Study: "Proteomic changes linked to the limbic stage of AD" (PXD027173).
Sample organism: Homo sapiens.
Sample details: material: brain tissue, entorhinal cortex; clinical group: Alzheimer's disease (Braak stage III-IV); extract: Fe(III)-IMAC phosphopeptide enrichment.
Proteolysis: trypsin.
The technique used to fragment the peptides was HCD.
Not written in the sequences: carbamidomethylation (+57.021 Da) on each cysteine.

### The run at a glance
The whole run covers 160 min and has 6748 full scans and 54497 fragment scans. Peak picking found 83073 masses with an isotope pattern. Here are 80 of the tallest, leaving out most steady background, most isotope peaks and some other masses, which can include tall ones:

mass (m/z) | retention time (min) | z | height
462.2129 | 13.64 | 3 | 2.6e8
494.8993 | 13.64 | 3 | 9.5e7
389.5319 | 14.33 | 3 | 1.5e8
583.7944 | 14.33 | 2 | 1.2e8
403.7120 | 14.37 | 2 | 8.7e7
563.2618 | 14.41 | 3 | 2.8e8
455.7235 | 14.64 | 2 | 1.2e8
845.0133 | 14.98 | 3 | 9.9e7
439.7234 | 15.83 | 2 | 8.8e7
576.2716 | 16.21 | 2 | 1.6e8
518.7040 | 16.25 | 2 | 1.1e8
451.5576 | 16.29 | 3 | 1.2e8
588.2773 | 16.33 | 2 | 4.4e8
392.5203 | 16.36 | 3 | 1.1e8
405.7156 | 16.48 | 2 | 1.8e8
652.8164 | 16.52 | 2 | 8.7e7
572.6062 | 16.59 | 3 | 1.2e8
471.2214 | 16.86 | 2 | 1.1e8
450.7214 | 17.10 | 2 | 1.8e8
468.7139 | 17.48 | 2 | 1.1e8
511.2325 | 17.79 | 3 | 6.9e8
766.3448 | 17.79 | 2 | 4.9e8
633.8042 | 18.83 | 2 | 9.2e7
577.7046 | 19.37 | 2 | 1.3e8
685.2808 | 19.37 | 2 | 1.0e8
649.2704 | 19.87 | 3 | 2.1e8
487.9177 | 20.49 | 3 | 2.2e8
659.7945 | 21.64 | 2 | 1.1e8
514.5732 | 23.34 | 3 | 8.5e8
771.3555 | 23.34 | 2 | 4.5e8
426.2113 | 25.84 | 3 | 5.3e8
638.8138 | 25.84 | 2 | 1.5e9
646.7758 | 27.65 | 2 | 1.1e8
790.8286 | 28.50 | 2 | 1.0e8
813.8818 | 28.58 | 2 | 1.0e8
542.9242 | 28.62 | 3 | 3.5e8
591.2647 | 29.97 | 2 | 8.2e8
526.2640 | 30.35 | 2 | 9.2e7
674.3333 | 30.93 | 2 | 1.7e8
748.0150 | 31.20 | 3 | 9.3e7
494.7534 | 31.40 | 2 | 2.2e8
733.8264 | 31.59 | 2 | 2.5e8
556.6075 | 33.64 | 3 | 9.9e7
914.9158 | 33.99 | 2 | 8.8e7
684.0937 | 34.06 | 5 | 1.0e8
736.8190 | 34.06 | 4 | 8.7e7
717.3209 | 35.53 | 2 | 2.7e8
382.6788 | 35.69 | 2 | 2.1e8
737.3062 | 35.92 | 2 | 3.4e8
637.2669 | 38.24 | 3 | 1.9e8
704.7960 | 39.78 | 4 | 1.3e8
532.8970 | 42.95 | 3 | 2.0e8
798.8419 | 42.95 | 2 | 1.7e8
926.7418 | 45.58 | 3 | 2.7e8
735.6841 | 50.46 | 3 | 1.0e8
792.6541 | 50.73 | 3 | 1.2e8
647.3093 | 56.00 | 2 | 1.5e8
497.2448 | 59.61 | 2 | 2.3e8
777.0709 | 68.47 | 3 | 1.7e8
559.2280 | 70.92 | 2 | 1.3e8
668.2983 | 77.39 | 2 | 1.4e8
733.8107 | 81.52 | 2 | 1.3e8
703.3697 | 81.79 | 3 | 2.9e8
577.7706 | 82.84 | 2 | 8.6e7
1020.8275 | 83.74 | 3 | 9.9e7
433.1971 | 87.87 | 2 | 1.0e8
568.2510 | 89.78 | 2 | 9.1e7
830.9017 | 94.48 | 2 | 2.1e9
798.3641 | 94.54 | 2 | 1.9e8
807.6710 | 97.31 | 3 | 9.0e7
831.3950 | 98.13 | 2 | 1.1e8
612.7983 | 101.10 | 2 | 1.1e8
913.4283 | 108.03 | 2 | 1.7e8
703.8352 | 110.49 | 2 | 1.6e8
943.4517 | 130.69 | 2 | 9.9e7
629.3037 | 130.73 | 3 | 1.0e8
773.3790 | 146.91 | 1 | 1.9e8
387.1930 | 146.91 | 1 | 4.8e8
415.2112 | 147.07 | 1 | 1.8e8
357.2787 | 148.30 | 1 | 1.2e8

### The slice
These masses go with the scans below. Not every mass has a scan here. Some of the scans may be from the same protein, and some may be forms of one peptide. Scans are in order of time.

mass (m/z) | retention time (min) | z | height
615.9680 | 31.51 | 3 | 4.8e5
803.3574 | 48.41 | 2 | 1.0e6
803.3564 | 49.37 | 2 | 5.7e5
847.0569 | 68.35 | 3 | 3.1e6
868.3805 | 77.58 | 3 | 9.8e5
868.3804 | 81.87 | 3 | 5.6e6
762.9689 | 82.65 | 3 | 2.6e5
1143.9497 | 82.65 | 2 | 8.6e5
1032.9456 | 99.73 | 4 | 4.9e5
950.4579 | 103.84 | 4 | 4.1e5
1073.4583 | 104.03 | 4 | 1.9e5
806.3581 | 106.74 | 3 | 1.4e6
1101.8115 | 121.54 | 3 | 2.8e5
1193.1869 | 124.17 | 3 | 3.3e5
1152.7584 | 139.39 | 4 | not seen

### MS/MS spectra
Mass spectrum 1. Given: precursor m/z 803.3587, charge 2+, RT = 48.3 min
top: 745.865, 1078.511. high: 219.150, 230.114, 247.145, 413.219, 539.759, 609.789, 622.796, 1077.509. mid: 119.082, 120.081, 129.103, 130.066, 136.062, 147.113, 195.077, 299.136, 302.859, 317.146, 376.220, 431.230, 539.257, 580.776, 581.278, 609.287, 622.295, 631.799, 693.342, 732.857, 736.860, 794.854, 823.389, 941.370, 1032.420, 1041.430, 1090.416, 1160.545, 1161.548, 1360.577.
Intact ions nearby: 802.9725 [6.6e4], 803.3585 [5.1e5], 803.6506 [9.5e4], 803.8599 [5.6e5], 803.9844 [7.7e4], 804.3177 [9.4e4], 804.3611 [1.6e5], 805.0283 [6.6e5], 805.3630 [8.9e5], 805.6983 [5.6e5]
Leading candidate: FVTT[Phospho]PGTETSETQK - 0.90
Marked peaks: 147.113 is y1, 376.220 is y3, 693.342 is y6, 1077.509 is y10, 539.257 is y10(2+), 247.145 is b2, 129.103 is y1-18, 1160.545 is y11-98, 580.776 is y11-98(2+), 431.230 is b4-98, 219.150 is a2, 120.081 is immonium F

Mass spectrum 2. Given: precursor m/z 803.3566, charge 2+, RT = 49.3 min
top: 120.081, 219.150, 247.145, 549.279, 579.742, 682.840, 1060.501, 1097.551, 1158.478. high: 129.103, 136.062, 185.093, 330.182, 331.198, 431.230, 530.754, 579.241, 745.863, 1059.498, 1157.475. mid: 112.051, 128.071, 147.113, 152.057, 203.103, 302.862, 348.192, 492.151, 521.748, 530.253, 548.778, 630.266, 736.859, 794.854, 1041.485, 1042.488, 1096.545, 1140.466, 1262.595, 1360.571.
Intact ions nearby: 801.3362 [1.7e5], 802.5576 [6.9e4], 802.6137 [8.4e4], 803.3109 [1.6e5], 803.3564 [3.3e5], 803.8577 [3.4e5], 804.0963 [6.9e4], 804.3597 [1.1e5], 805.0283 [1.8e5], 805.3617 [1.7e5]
Leading candidate: FVTTPGTETS[Phospho]ETQK - 0.30; alternatively FVTTPGTETSET[Phospho]QK - 0.30; alternatively FVTTPGTET[Phospho]SETQK - 0.20; alternatively FVTTPGT[Phospho]ETSETQK - 0.10; alternatively another sequence or form - 0.10
Marked peaks (best match): 147.113 is y1, 1157.475 is y10, 579.241 is y10(2+), 247.145 is b2, 348.192 is b3, 129.103 is y1-18, 1059.498 is y10-98, 530.253 is y10-98(2+), 330.182 is b3-18, 431.230 is b4-18, 219.150 is a2, 120.081 is immonium F

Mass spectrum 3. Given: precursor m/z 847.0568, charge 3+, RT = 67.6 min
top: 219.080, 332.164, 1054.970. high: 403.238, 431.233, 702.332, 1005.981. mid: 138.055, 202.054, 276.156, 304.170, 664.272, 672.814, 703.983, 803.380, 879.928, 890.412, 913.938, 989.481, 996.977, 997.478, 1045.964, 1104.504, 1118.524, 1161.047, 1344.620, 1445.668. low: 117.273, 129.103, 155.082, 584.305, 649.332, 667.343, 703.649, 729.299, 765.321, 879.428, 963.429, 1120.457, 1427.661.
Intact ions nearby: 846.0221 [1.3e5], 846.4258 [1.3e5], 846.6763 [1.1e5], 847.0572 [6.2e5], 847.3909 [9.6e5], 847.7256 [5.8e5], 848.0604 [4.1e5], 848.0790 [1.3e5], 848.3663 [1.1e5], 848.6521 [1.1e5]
Leading candidate: AM[Oxidation]IVPSS[Phospho]PSKTPEEVSTPAEEEK - 0.98
Marked peaks: 276.156 is y2, 702.332 is y6, 803.380 is y7, 890.412 is y8, 989.481 is y9, 1118.524 is y10, 1344.620 is y12, 672.814 is y12(2+), 1445.668 is y13, 879.428 is y16(2+), 1054.970 is y19(2+), 1104.504 is y20(2+), 1161.047 is y21(2+), 219.080 is b2, 332.164 is b3, 431.233 is b4, 129.103 is y1-18, 1427.661 is y13-18, 913.938 is y17-98(2+), 1005.981 is y19-98(2+), 1045.964 is y19-18(2+), 155.082 is b2-64, 304.170 is a3, 403.238 is a4, 664.272 is internal PSS[Phospho]PSK, 879.928 is y16(2+)+i

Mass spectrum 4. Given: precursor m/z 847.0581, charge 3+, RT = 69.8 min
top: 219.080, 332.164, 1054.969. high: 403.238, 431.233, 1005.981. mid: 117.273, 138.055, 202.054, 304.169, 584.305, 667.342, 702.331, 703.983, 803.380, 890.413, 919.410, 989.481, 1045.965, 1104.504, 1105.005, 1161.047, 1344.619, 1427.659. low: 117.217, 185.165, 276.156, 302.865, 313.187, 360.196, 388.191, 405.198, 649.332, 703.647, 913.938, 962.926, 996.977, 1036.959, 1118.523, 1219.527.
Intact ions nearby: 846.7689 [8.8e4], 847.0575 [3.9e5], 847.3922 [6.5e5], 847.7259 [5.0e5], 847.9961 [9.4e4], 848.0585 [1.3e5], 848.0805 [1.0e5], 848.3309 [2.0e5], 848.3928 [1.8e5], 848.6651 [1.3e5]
The same precursor as scan 3, but 2 min later. A modification may sit on another residue here, which would move the fragments between the two sites. The peaks in common include that scan's y7, y8, y9, y10, y12, y19(2+), y20(2+) and y21(2+).
Leading candidate: AM[Oxidation]IVPSSPSKT[Phospho]PEEVSTPAEEEK - 0.80; alternatively AM[Oxidation]IVPSSPS[Phospho]KTPEEVSTPAEEEK - 0.15
Marked peaks (best match): 276.156 is y2, 405.198 is y3, 702.331 is y6, 803.380 is y7, 890.413 is y8, 989.481 is y9, 1118.523 is y10, 1344.619 is y12, 962.926 is y17(2+), 1054.969 is y19(2+), 1104.504 is y20(2+), 1161.047 is y21(2+), 219.080 is b2, 332.164 is b3, 431.233 is b4, 1427.659 is y13-98, 913.938 is y17-98(2+), 1005.981 is y19-98(2+), 1045.965 is y19-18(2+), 304.169 is a3, 403.238 is a4, 313.187 is internal PSK, 360.196 is internal M[Oxidation]IV, 584.305 is internal PSSPSK, 1105.005 is y20(2+)+i

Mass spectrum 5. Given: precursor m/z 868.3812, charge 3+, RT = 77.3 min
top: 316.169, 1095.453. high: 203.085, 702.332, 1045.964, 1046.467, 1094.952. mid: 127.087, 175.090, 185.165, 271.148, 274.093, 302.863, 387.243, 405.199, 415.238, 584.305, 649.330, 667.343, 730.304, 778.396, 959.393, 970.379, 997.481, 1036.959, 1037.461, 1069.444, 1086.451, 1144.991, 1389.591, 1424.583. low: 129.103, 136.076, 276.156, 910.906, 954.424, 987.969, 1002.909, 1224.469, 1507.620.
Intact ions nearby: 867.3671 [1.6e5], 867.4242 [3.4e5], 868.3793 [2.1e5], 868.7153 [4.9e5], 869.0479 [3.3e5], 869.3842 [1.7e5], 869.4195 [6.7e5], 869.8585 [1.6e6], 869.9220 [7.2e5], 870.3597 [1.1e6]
Leading candidate: AMIVPSSPSKT[Phospho]PEEVST[Phospho]PAEEEK - 0.40; alternatively AMIVPSSPSKT[Phospho]PEEVS[Phospho]TPAEEEK - 0.35; alternatively AMIVPSSPS[Phospho]KTPEEVST[Phospho]PAEEEK - 0.10; alternatively AMIVPSSPS[Phospho]KTPEEVS[Phospho]TPAEEEK - 0.05
Marked peaks (best match): 276.156 is y2, 405.199 is y3, 702.332 is y6, 970.379 is y8, 1069.444 is y9, 1424.583 is y12, 959.393 is y16(2+), 1002.909 is y17(2+), 1094.952 is y19(2+), 203.085 is b2, 316.169 is b3, 415.238 is b4, 129.103 is y1-18, 1507.620 is y13-98, 1045.964 is y19-98(2+), 175.090 is a2, 387.243 is a4, 584.305 is internal PSSPSK, 1046.467 is y19-98(2+)+i, 1095.453 is y19(2+)+i

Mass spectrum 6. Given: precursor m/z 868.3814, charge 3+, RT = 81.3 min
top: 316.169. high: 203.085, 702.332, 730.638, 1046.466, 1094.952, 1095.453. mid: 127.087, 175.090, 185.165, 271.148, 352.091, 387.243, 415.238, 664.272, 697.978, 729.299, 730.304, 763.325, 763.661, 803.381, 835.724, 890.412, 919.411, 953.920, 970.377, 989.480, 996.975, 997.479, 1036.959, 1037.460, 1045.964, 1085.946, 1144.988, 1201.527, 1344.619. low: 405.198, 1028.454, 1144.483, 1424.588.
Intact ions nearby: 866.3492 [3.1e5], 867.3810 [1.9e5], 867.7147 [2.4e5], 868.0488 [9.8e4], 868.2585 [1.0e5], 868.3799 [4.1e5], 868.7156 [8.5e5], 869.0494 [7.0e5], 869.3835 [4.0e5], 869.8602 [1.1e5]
Compared with scan 3, the neutral mass is about 63.97 Da heavier. Recurring here: scan 3's y6, y7, y8, y9 and y12.
Leading candidate: AMIVPSS[Phospho]PSKT[Phospho]PEEVSTPAEEEK - 0.80; alternatively AMIVPSS[Phospho]PS[Phospho]KTPEEVSTPAEEEK - 0.15
Marked peaks (best match): 405.198 is y3, 702.332 is y6, 803.381 is y7, 890.412 is y8, 989.480 is y9, 1344.619 is y12, 763.325 is y13(2+), 919.411 is y16(2+), 1094.952 is y19(2+), 1144.483 is y20(2+), 203.085 is b2, 316.169 is b3, 415.238 is b4, 953.920 is y17-98(2+), 1045.964 is y19-98(2+), 1085.946 is y19-18(2+), 175.090 is a2, 387.243 is a4, 835.724 is precursor-98(3+), 352.091 is internal PSS[Phospho], 664.272 is internal PSS[Phospho]PSK, 1046.466 is y19-98(2+)+i, 1095.453 is y19(2+)+i, 1144.988 is y20(2+)+i

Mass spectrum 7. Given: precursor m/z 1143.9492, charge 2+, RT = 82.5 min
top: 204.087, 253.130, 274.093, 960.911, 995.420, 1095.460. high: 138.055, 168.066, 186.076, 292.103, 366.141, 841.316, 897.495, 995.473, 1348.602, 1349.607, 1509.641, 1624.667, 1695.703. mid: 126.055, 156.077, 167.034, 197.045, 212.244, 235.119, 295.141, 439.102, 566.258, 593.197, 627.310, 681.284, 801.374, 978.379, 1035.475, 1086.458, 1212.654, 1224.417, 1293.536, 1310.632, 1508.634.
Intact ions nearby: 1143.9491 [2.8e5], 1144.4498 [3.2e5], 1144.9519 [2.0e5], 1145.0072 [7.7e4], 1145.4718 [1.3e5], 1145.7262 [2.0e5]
Leading candidate: AES[Phospho]PQADCPSESFSSSSSLPH - 0.90
Marked peaks: 156.077 is y1, 253.130 is y2, 627.310 is y6, 801.374 is y8, 1035.475 is y10, 1348.602 is y13, 1508.634 is y14, 593.197 is b5, 235.119 is y2-18, 566.258 is b6-98, 681.284 is b7-98, 841.316 is b8-98, 1349.607 is y13+i

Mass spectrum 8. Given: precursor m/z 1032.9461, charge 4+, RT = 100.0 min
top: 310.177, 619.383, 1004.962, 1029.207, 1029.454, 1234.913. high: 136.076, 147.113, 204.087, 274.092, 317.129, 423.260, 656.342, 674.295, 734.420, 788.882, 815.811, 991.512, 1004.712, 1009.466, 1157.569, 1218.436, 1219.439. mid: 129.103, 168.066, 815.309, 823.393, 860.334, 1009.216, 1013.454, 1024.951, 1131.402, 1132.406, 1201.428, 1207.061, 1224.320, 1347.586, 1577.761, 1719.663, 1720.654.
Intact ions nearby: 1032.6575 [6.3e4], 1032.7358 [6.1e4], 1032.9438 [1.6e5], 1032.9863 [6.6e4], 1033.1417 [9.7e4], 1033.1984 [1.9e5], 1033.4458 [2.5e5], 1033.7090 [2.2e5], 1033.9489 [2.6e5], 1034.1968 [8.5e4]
Leading candidate: ICDGHGCEAMSPS[Phospho]SSAAPVSSGLQSPTGDDVDEQPVIYK - 0.20; alternatively ICDGHGCEAMSPSS[Phospho]SAAPVSSGLQSPTGDDVDEQPVIYK - 0.15; alternatively ICDGHGCEAMSPSSS[Phospho]AAPVSSGLQSPTGDDVDEQPVIYK - 0.10; alternatively another sequence or form - 0.55
Marked peaks (best match): 147.113 is y1, 310.177 is y2, 423.260 is y3, 619.383 is y5, 991.512 is y8, 1131.402 is b10, 1218.436 is b11, 129.103 is y1-18, 1157.569 is y22-17(2+), 815.309 is b16-98(2+), 136.076 is immonium Y, 815.811 is b16-98(2+)+i, 1132.406 is b10+i, 1219.439 is b11+i

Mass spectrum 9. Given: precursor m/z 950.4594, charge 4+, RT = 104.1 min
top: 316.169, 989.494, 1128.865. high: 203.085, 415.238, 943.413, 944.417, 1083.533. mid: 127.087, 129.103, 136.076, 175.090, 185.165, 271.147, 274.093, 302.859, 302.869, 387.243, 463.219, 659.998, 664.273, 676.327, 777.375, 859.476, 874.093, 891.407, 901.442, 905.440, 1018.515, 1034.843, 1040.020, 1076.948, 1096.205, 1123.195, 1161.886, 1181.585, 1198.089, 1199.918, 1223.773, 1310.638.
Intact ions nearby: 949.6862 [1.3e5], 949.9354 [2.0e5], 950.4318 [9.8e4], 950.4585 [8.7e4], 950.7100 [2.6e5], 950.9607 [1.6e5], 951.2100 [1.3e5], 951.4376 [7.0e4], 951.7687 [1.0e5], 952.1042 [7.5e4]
Leading candidate: AMIVPSS[Phospho]PSKTPEEVSTPAEEEKLYLQTPTSSER - 0.50; alternatively AMIVPSSPSKT[Phospho]PEEVSTPAEEEKLYLQTPTSSER - 0.20; alternatively AMIVPSSPS[Phospho]KTPEEVSTPAEEEKLYLQTPTSSER - 0.10; alternatively AMIVPS[Phospho]SPSKTPEEVSTPAEEEKLYLQTPTSSER - 0.10
Marked peaks (best match): 676.327 is y6, 777.375 is y7, 905.440 is y8, 1018.515 is y9, 1181.585 is y10, 989.494 is y17(2+), 659.998 is y17(3+), 1040.020 is y18(2+), 1083.533 is y19(2+), 1310.638 is y23(2+), 874.093 is y23(3+), 1128.865 is y30(3+), 1161.886 is y31(3+), 203.085 is b2, 316.169 is b3, 415.238 is b4, 175.090 is a2, 387.243 is a4, 664.273 is internal PSS[Phospho]PSK, 136.076 is immonium Y

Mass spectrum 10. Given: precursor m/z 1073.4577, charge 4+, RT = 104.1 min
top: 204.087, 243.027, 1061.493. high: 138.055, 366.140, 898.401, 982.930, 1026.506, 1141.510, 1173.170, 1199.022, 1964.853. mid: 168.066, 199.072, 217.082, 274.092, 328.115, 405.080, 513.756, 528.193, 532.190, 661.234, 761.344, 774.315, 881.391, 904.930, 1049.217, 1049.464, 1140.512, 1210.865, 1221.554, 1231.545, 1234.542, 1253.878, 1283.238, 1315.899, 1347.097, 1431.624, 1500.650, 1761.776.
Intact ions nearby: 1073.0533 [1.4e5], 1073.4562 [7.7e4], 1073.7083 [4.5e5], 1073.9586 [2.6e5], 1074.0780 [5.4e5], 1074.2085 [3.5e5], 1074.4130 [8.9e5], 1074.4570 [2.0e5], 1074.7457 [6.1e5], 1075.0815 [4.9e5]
Leading candidate: DTEGEELDVSRAES[Phospho]PQADCPSESFSSSSSLPHCLVSEGK - 0.80; alternatively DTEGEELDVS[Phospho]RAESPQADCPSESFSSSSSLPHCLVSEGK - 0.05
Marked peaks (best match): 1026.506 is y9, 513.756 is y9(2+), 904.930 is y17(2+), 1061.493 is y20(2+), 1141.510 is y21(2+), 761.344 is y21(3+), 1199.022 is y22(2+), 1234.542 is y23(2+), 1347.097 is y25(2+), 898.401 is y25(3+), 1173.170 is y32(3+), 1210.865 is y33(3+), 1253.878 is y34(3+), 1315.899 is y36(3+), 217.082 is b2, 532.190 is b5, 661.234 is b6, 774.315 is b7, 1231.545 is b11, 1431.624 is b13, 199.072 is b2-18, 328.115 is b3-18, 1500.650 is b14-98

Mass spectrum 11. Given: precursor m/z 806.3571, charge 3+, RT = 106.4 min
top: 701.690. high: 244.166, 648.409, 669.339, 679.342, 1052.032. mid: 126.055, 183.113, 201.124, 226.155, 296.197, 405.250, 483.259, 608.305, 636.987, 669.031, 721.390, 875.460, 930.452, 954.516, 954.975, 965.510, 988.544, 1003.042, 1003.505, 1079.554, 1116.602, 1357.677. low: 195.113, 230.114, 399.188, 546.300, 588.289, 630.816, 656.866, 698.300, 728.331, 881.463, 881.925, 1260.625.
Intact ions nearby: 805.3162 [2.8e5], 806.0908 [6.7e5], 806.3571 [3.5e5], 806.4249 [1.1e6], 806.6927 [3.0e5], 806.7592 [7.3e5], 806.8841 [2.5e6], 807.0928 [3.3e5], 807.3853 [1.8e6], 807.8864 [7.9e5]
Leading candidate: T[Phospho]PTEEGTPTSEQNPFLFQEGK - 0.40; alternatively TPTEEGT[Phospho]PTSEQNPFLFQEGK - 0.30; alternatively TPTEEGTPTS[Phospho]EQNPFLFQEGK - 0.10; alternatively another sequence or form - 0.20
Marked peaks (best match): 608.305 is y5, 721.390 is y6, 965.510 is y8, 483.259 is y8(2+), 1079.554 is y9, 881.925 is y16-17(2+), 698.300 is b7-98

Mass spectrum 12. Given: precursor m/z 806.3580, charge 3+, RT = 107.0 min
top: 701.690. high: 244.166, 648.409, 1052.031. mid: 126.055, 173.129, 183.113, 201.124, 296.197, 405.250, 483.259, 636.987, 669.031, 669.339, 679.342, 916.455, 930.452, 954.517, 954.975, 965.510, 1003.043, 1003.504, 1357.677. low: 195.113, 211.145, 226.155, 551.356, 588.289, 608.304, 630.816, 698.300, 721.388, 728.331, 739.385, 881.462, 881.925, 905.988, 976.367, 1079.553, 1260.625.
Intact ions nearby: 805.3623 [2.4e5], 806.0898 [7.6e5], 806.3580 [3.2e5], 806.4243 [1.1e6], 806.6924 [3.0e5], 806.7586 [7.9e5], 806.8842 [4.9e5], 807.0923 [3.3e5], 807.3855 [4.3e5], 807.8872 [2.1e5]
Leading candidate: T[Phospho]PTEEGTPTSEQNPFLFQEGK - 0.40; alternatively TPTEEGT[Phospho]PTSEQNPFLFQEGK - 0.40; alternatively another sequence or form - 0.20
Marked peaks (best match): 608.304 is y5, 721.388 is y6, 965.510 is y8, 483.259 is y8(2+), 1079.553 is y9, 881.925 is y16-17(2+), 698.300 is b7-98, 976.367 is b9-18

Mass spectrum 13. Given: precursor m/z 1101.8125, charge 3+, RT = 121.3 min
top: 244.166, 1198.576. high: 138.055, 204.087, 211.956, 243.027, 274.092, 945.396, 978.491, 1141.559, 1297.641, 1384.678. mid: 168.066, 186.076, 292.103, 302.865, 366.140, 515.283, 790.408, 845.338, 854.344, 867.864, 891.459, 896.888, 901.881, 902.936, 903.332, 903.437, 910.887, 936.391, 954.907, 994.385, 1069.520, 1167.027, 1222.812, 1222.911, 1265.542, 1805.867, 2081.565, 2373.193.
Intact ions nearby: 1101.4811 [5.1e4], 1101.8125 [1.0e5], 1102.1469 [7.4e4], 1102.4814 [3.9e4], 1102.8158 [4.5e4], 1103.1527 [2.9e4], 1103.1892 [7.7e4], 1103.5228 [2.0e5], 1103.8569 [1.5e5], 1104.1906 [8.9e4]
Leading candidate: ESETCDHPPIVS[Phospho]EEDISVGYSTFQDGVPK isolated at M+1 - 0.35; alternatively ES[Phospho]ETCDHPPIVSEEDISVGYSTFQDGVPK isolated at M+1 - 0.30; alternatively ESET[Phospho]CDHPPIVSEEDISVGYSTFQDGVPK isolated at M+1 - 0.25
Marked peaks (best match): 244.166 is y2, 515.283 is y5, 790.408 is y7, 891.459 is y8, 978.491 is y9, 1141.559 is y10, 1198.576 is y11, 1297.641 is y12, 1384.678 is y13, 1265.542 is b11, 903.332 is b15(2+), 854.344 is b15-98(2+), 910.887 is b16-98(2+), 994.385 is b17-18(2+)

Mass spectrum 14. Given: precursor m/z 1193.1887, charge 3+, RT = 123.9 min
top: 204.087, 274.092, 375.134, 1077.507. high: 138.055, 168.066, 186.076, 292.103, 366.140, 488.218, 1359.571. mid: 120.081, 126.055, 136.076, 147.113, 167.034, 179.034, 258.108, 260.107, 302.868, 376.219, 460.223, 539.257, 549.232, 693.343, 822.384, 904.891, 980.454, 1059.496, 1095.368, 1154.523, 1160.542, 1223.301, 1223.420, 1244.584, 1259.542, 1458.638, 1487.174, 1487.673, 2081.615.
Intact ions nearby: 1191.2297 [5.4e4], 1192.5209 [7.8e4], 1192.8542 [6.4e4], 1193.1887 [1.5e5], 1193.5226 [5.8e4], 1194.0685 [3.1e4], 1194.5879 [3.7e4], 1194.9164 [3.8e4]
Leading candidate: MQDLPEESSLEYQQEYFVTT[Phospho]PGTETSETQK isolated at M+2 - 0.80; alternatively MQDLPEESSLEYQQEYFVT[Phospho]TPGTETSETQK isolated at M+2 - 0.05
Marked peaks (best match): 147.113 is y1, 376.219 is y3, 693.343 is y6, 822.384 is y7, 980.454 is y9, 1077.507 is y10, 539.257 is y10(2+), 1359.571 is y12, 1458.638 is y13, 260.107 is b2, 375.134 is b3, 488.218 is b4, 1259.542 is b11, 1059.496 is y10-18, 1160.542 is y11-98, 460.223 is a4, 258.108 is internal QE, 549.232 is internal EYQQ, 120.081 is immonium F, 136.076 is immonium Y

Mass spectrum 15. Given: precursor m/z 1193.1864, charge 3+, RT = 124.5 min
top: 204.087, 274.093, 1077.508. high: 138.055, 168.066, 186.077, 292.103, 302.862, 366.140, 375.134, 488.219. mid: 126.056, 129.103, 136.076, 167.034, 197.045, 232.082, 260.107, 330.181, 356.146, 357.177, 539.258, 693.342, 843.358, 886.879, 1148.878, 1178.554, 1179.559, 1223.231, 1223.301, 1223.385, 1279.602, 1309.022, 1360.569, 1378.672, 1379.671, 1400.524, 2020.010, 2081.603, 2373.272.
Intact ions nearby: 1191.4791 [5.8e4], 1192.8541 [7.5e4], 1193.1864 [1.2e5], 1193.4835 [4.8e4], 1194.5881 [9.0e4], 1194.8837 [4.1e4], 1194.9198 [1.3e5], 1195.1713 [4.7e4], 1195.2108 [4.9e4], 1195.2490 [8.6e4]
Leading candidate: MQDLPEESSLEY[Phospho]QQEYFVTTPGTETSETQK isolated at M+2 - 0.25; alternatively MQDLPEESSLEYQQEY[Phospho]FVTTPGTETSETQK isolated at M+2 - 0.25; alternatively MQDLPEESS[Phospho]LEYQQEYFVTTPGTETSETQK isolated at M+2 - 0.20; alternatively MQDLPEES[Phospho]SLEYQQEYFVTTPGTETSETQK isolated at M+2 - 0.15
Marked peaks (best match): 693.342 is y6, 1077.508 is y10, 539.258 is y10(2+), 1178.554 is y11, 1279.602 is y12, 1378.672 is y13, 260.107 is b2, 375.134 is b3, 488.219 is b4, 843.358 is b7, 129.103 is y1-18, 356.146 is internal PEE, 357.177 is internal QDL, 136.076 is immonium Y, 1179.559 is y11+i, 1379.671 is y13+i

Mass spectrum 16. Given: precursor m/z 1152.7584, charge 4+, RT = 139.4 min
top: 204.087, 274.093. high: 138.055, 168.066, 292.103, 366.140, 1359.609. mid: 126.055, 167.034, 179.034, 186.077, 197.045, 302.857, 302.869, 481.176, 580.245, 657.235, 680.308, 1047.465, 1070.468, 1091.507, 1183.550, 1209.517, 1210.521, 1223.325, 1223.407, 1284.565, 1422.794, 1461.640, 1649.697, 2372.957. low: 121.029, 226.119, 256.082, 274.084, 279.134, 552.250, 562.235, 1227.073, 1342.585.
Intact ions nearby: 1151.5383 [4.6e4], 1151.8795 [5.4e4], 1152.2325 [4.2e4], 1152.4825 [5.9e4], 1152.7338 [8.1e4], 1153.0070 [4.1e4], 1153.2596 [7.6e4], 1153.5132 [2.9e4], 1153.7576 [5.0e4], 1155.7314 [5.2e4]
Leading candidate: FSMDVPVSDLAENDEIYDPQITSPY[Phospho]ENVPSQSFFSSEESK - 0.40; alternatively FSMDVPVSDLAENDEIYDPQITS[Phospho]PYENVPSQSFFSSEESK - 0.10; alternatively FSMDVPVSDLAENDEIY[Phospho]DPQITSPYENVPSQSFFSSEESK - 0.05; alternatively another sequence or form - 0.45
Marked peaks (best match): 1047.465 is y9, 1359.609 is y12, 680.308 is y12(2+), 1284.565 is y22(2+), 481.176 is b4, 580.245 is b5, 1091.507 is b10, 1649.697 is b15, 1342.585 is y12-17, 562.235 is b5-18, 552.250 is a5

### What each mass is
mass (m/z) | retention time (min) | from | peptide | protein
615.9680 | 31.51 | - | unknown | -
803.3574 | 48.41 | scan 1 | FVTT[Phospho]PGTETSETQK | ANK2
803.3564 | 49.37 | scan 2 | FVTTPGTETS[Phospho]ETQK (site uncertain) | ANK2
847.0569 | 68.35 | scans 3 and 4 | AM[Oxidation]IVPSS[Phospho]PSKTPEEVSTPAEEEK | ANK2
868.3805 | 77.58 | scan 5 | AMIVPSSPSKT[Phospho]PEEVST[Phospho]PAEEEK (site uncertain) | ANK2
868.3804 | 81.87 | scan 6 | AMIVPSS[Phospho]PSKT[Phospho]PEEVSTPAEEEK (site uncertain) | ANK2
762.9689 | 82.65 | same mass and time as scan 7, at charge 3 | AES[Phospho]PQADCPSESFSSSSSLPH | ANK2
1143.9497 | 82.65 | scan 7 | AES[Phospho]PQADCPSESFSSSSSLPH | ANK2
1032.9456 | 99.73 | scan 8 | ICDGHGCEAMSPS[Phospho]SSAAPVSSGLQSPTGDDVDEQPVIYK (only a guess) | ANK2, if the peptide is right
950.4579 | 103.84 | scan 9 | AMIVPSS[Phospho]PSKTPEEVSTPAEEEKLYLQTPTSSER (site uncertain) | ANK2
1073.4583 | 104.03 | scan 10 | DTEGEELDVSRAES[Phospho]PQADCPSESFSSSSSLPHCLVSEGK (site uncertain) | ANK2
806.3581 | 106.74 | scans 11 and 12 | T[Phospho]PTEEGTPTSEQNPFLFQEGK (only a guess) | ANK2, if the peptide is right
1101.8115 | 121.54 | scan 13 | ESETCDHPPIVS[Phospho]EEDISVGYSTFQDGVPK isolated at M+1 (site uncertain) | ANK2
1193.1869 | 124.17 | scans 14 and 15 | MQDLPEESSLEYQQEYFVTT[Phospho]PGTETSETQK isolated at M+2 (site uncertain) | ANK2
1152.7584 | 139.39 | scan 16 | FSMDVPVSDLAENDEIYDPQITSPY[Phospho]ENVPSQSFFSSEESK (only a guess) | ANK2, if the peptide is right

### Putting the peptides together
- Scans 1, 2, 3, 4, 5, 6, 7, 9, 10, 13, 14 and 15: 7 peptides of Ankyrin-2 (ANK2, Q01484). These scans cover residues 2821-2859, 3702-3730 and 3757-3820 of its 3957 residues. Scans 8, 11, 12 and 16 may belong here too.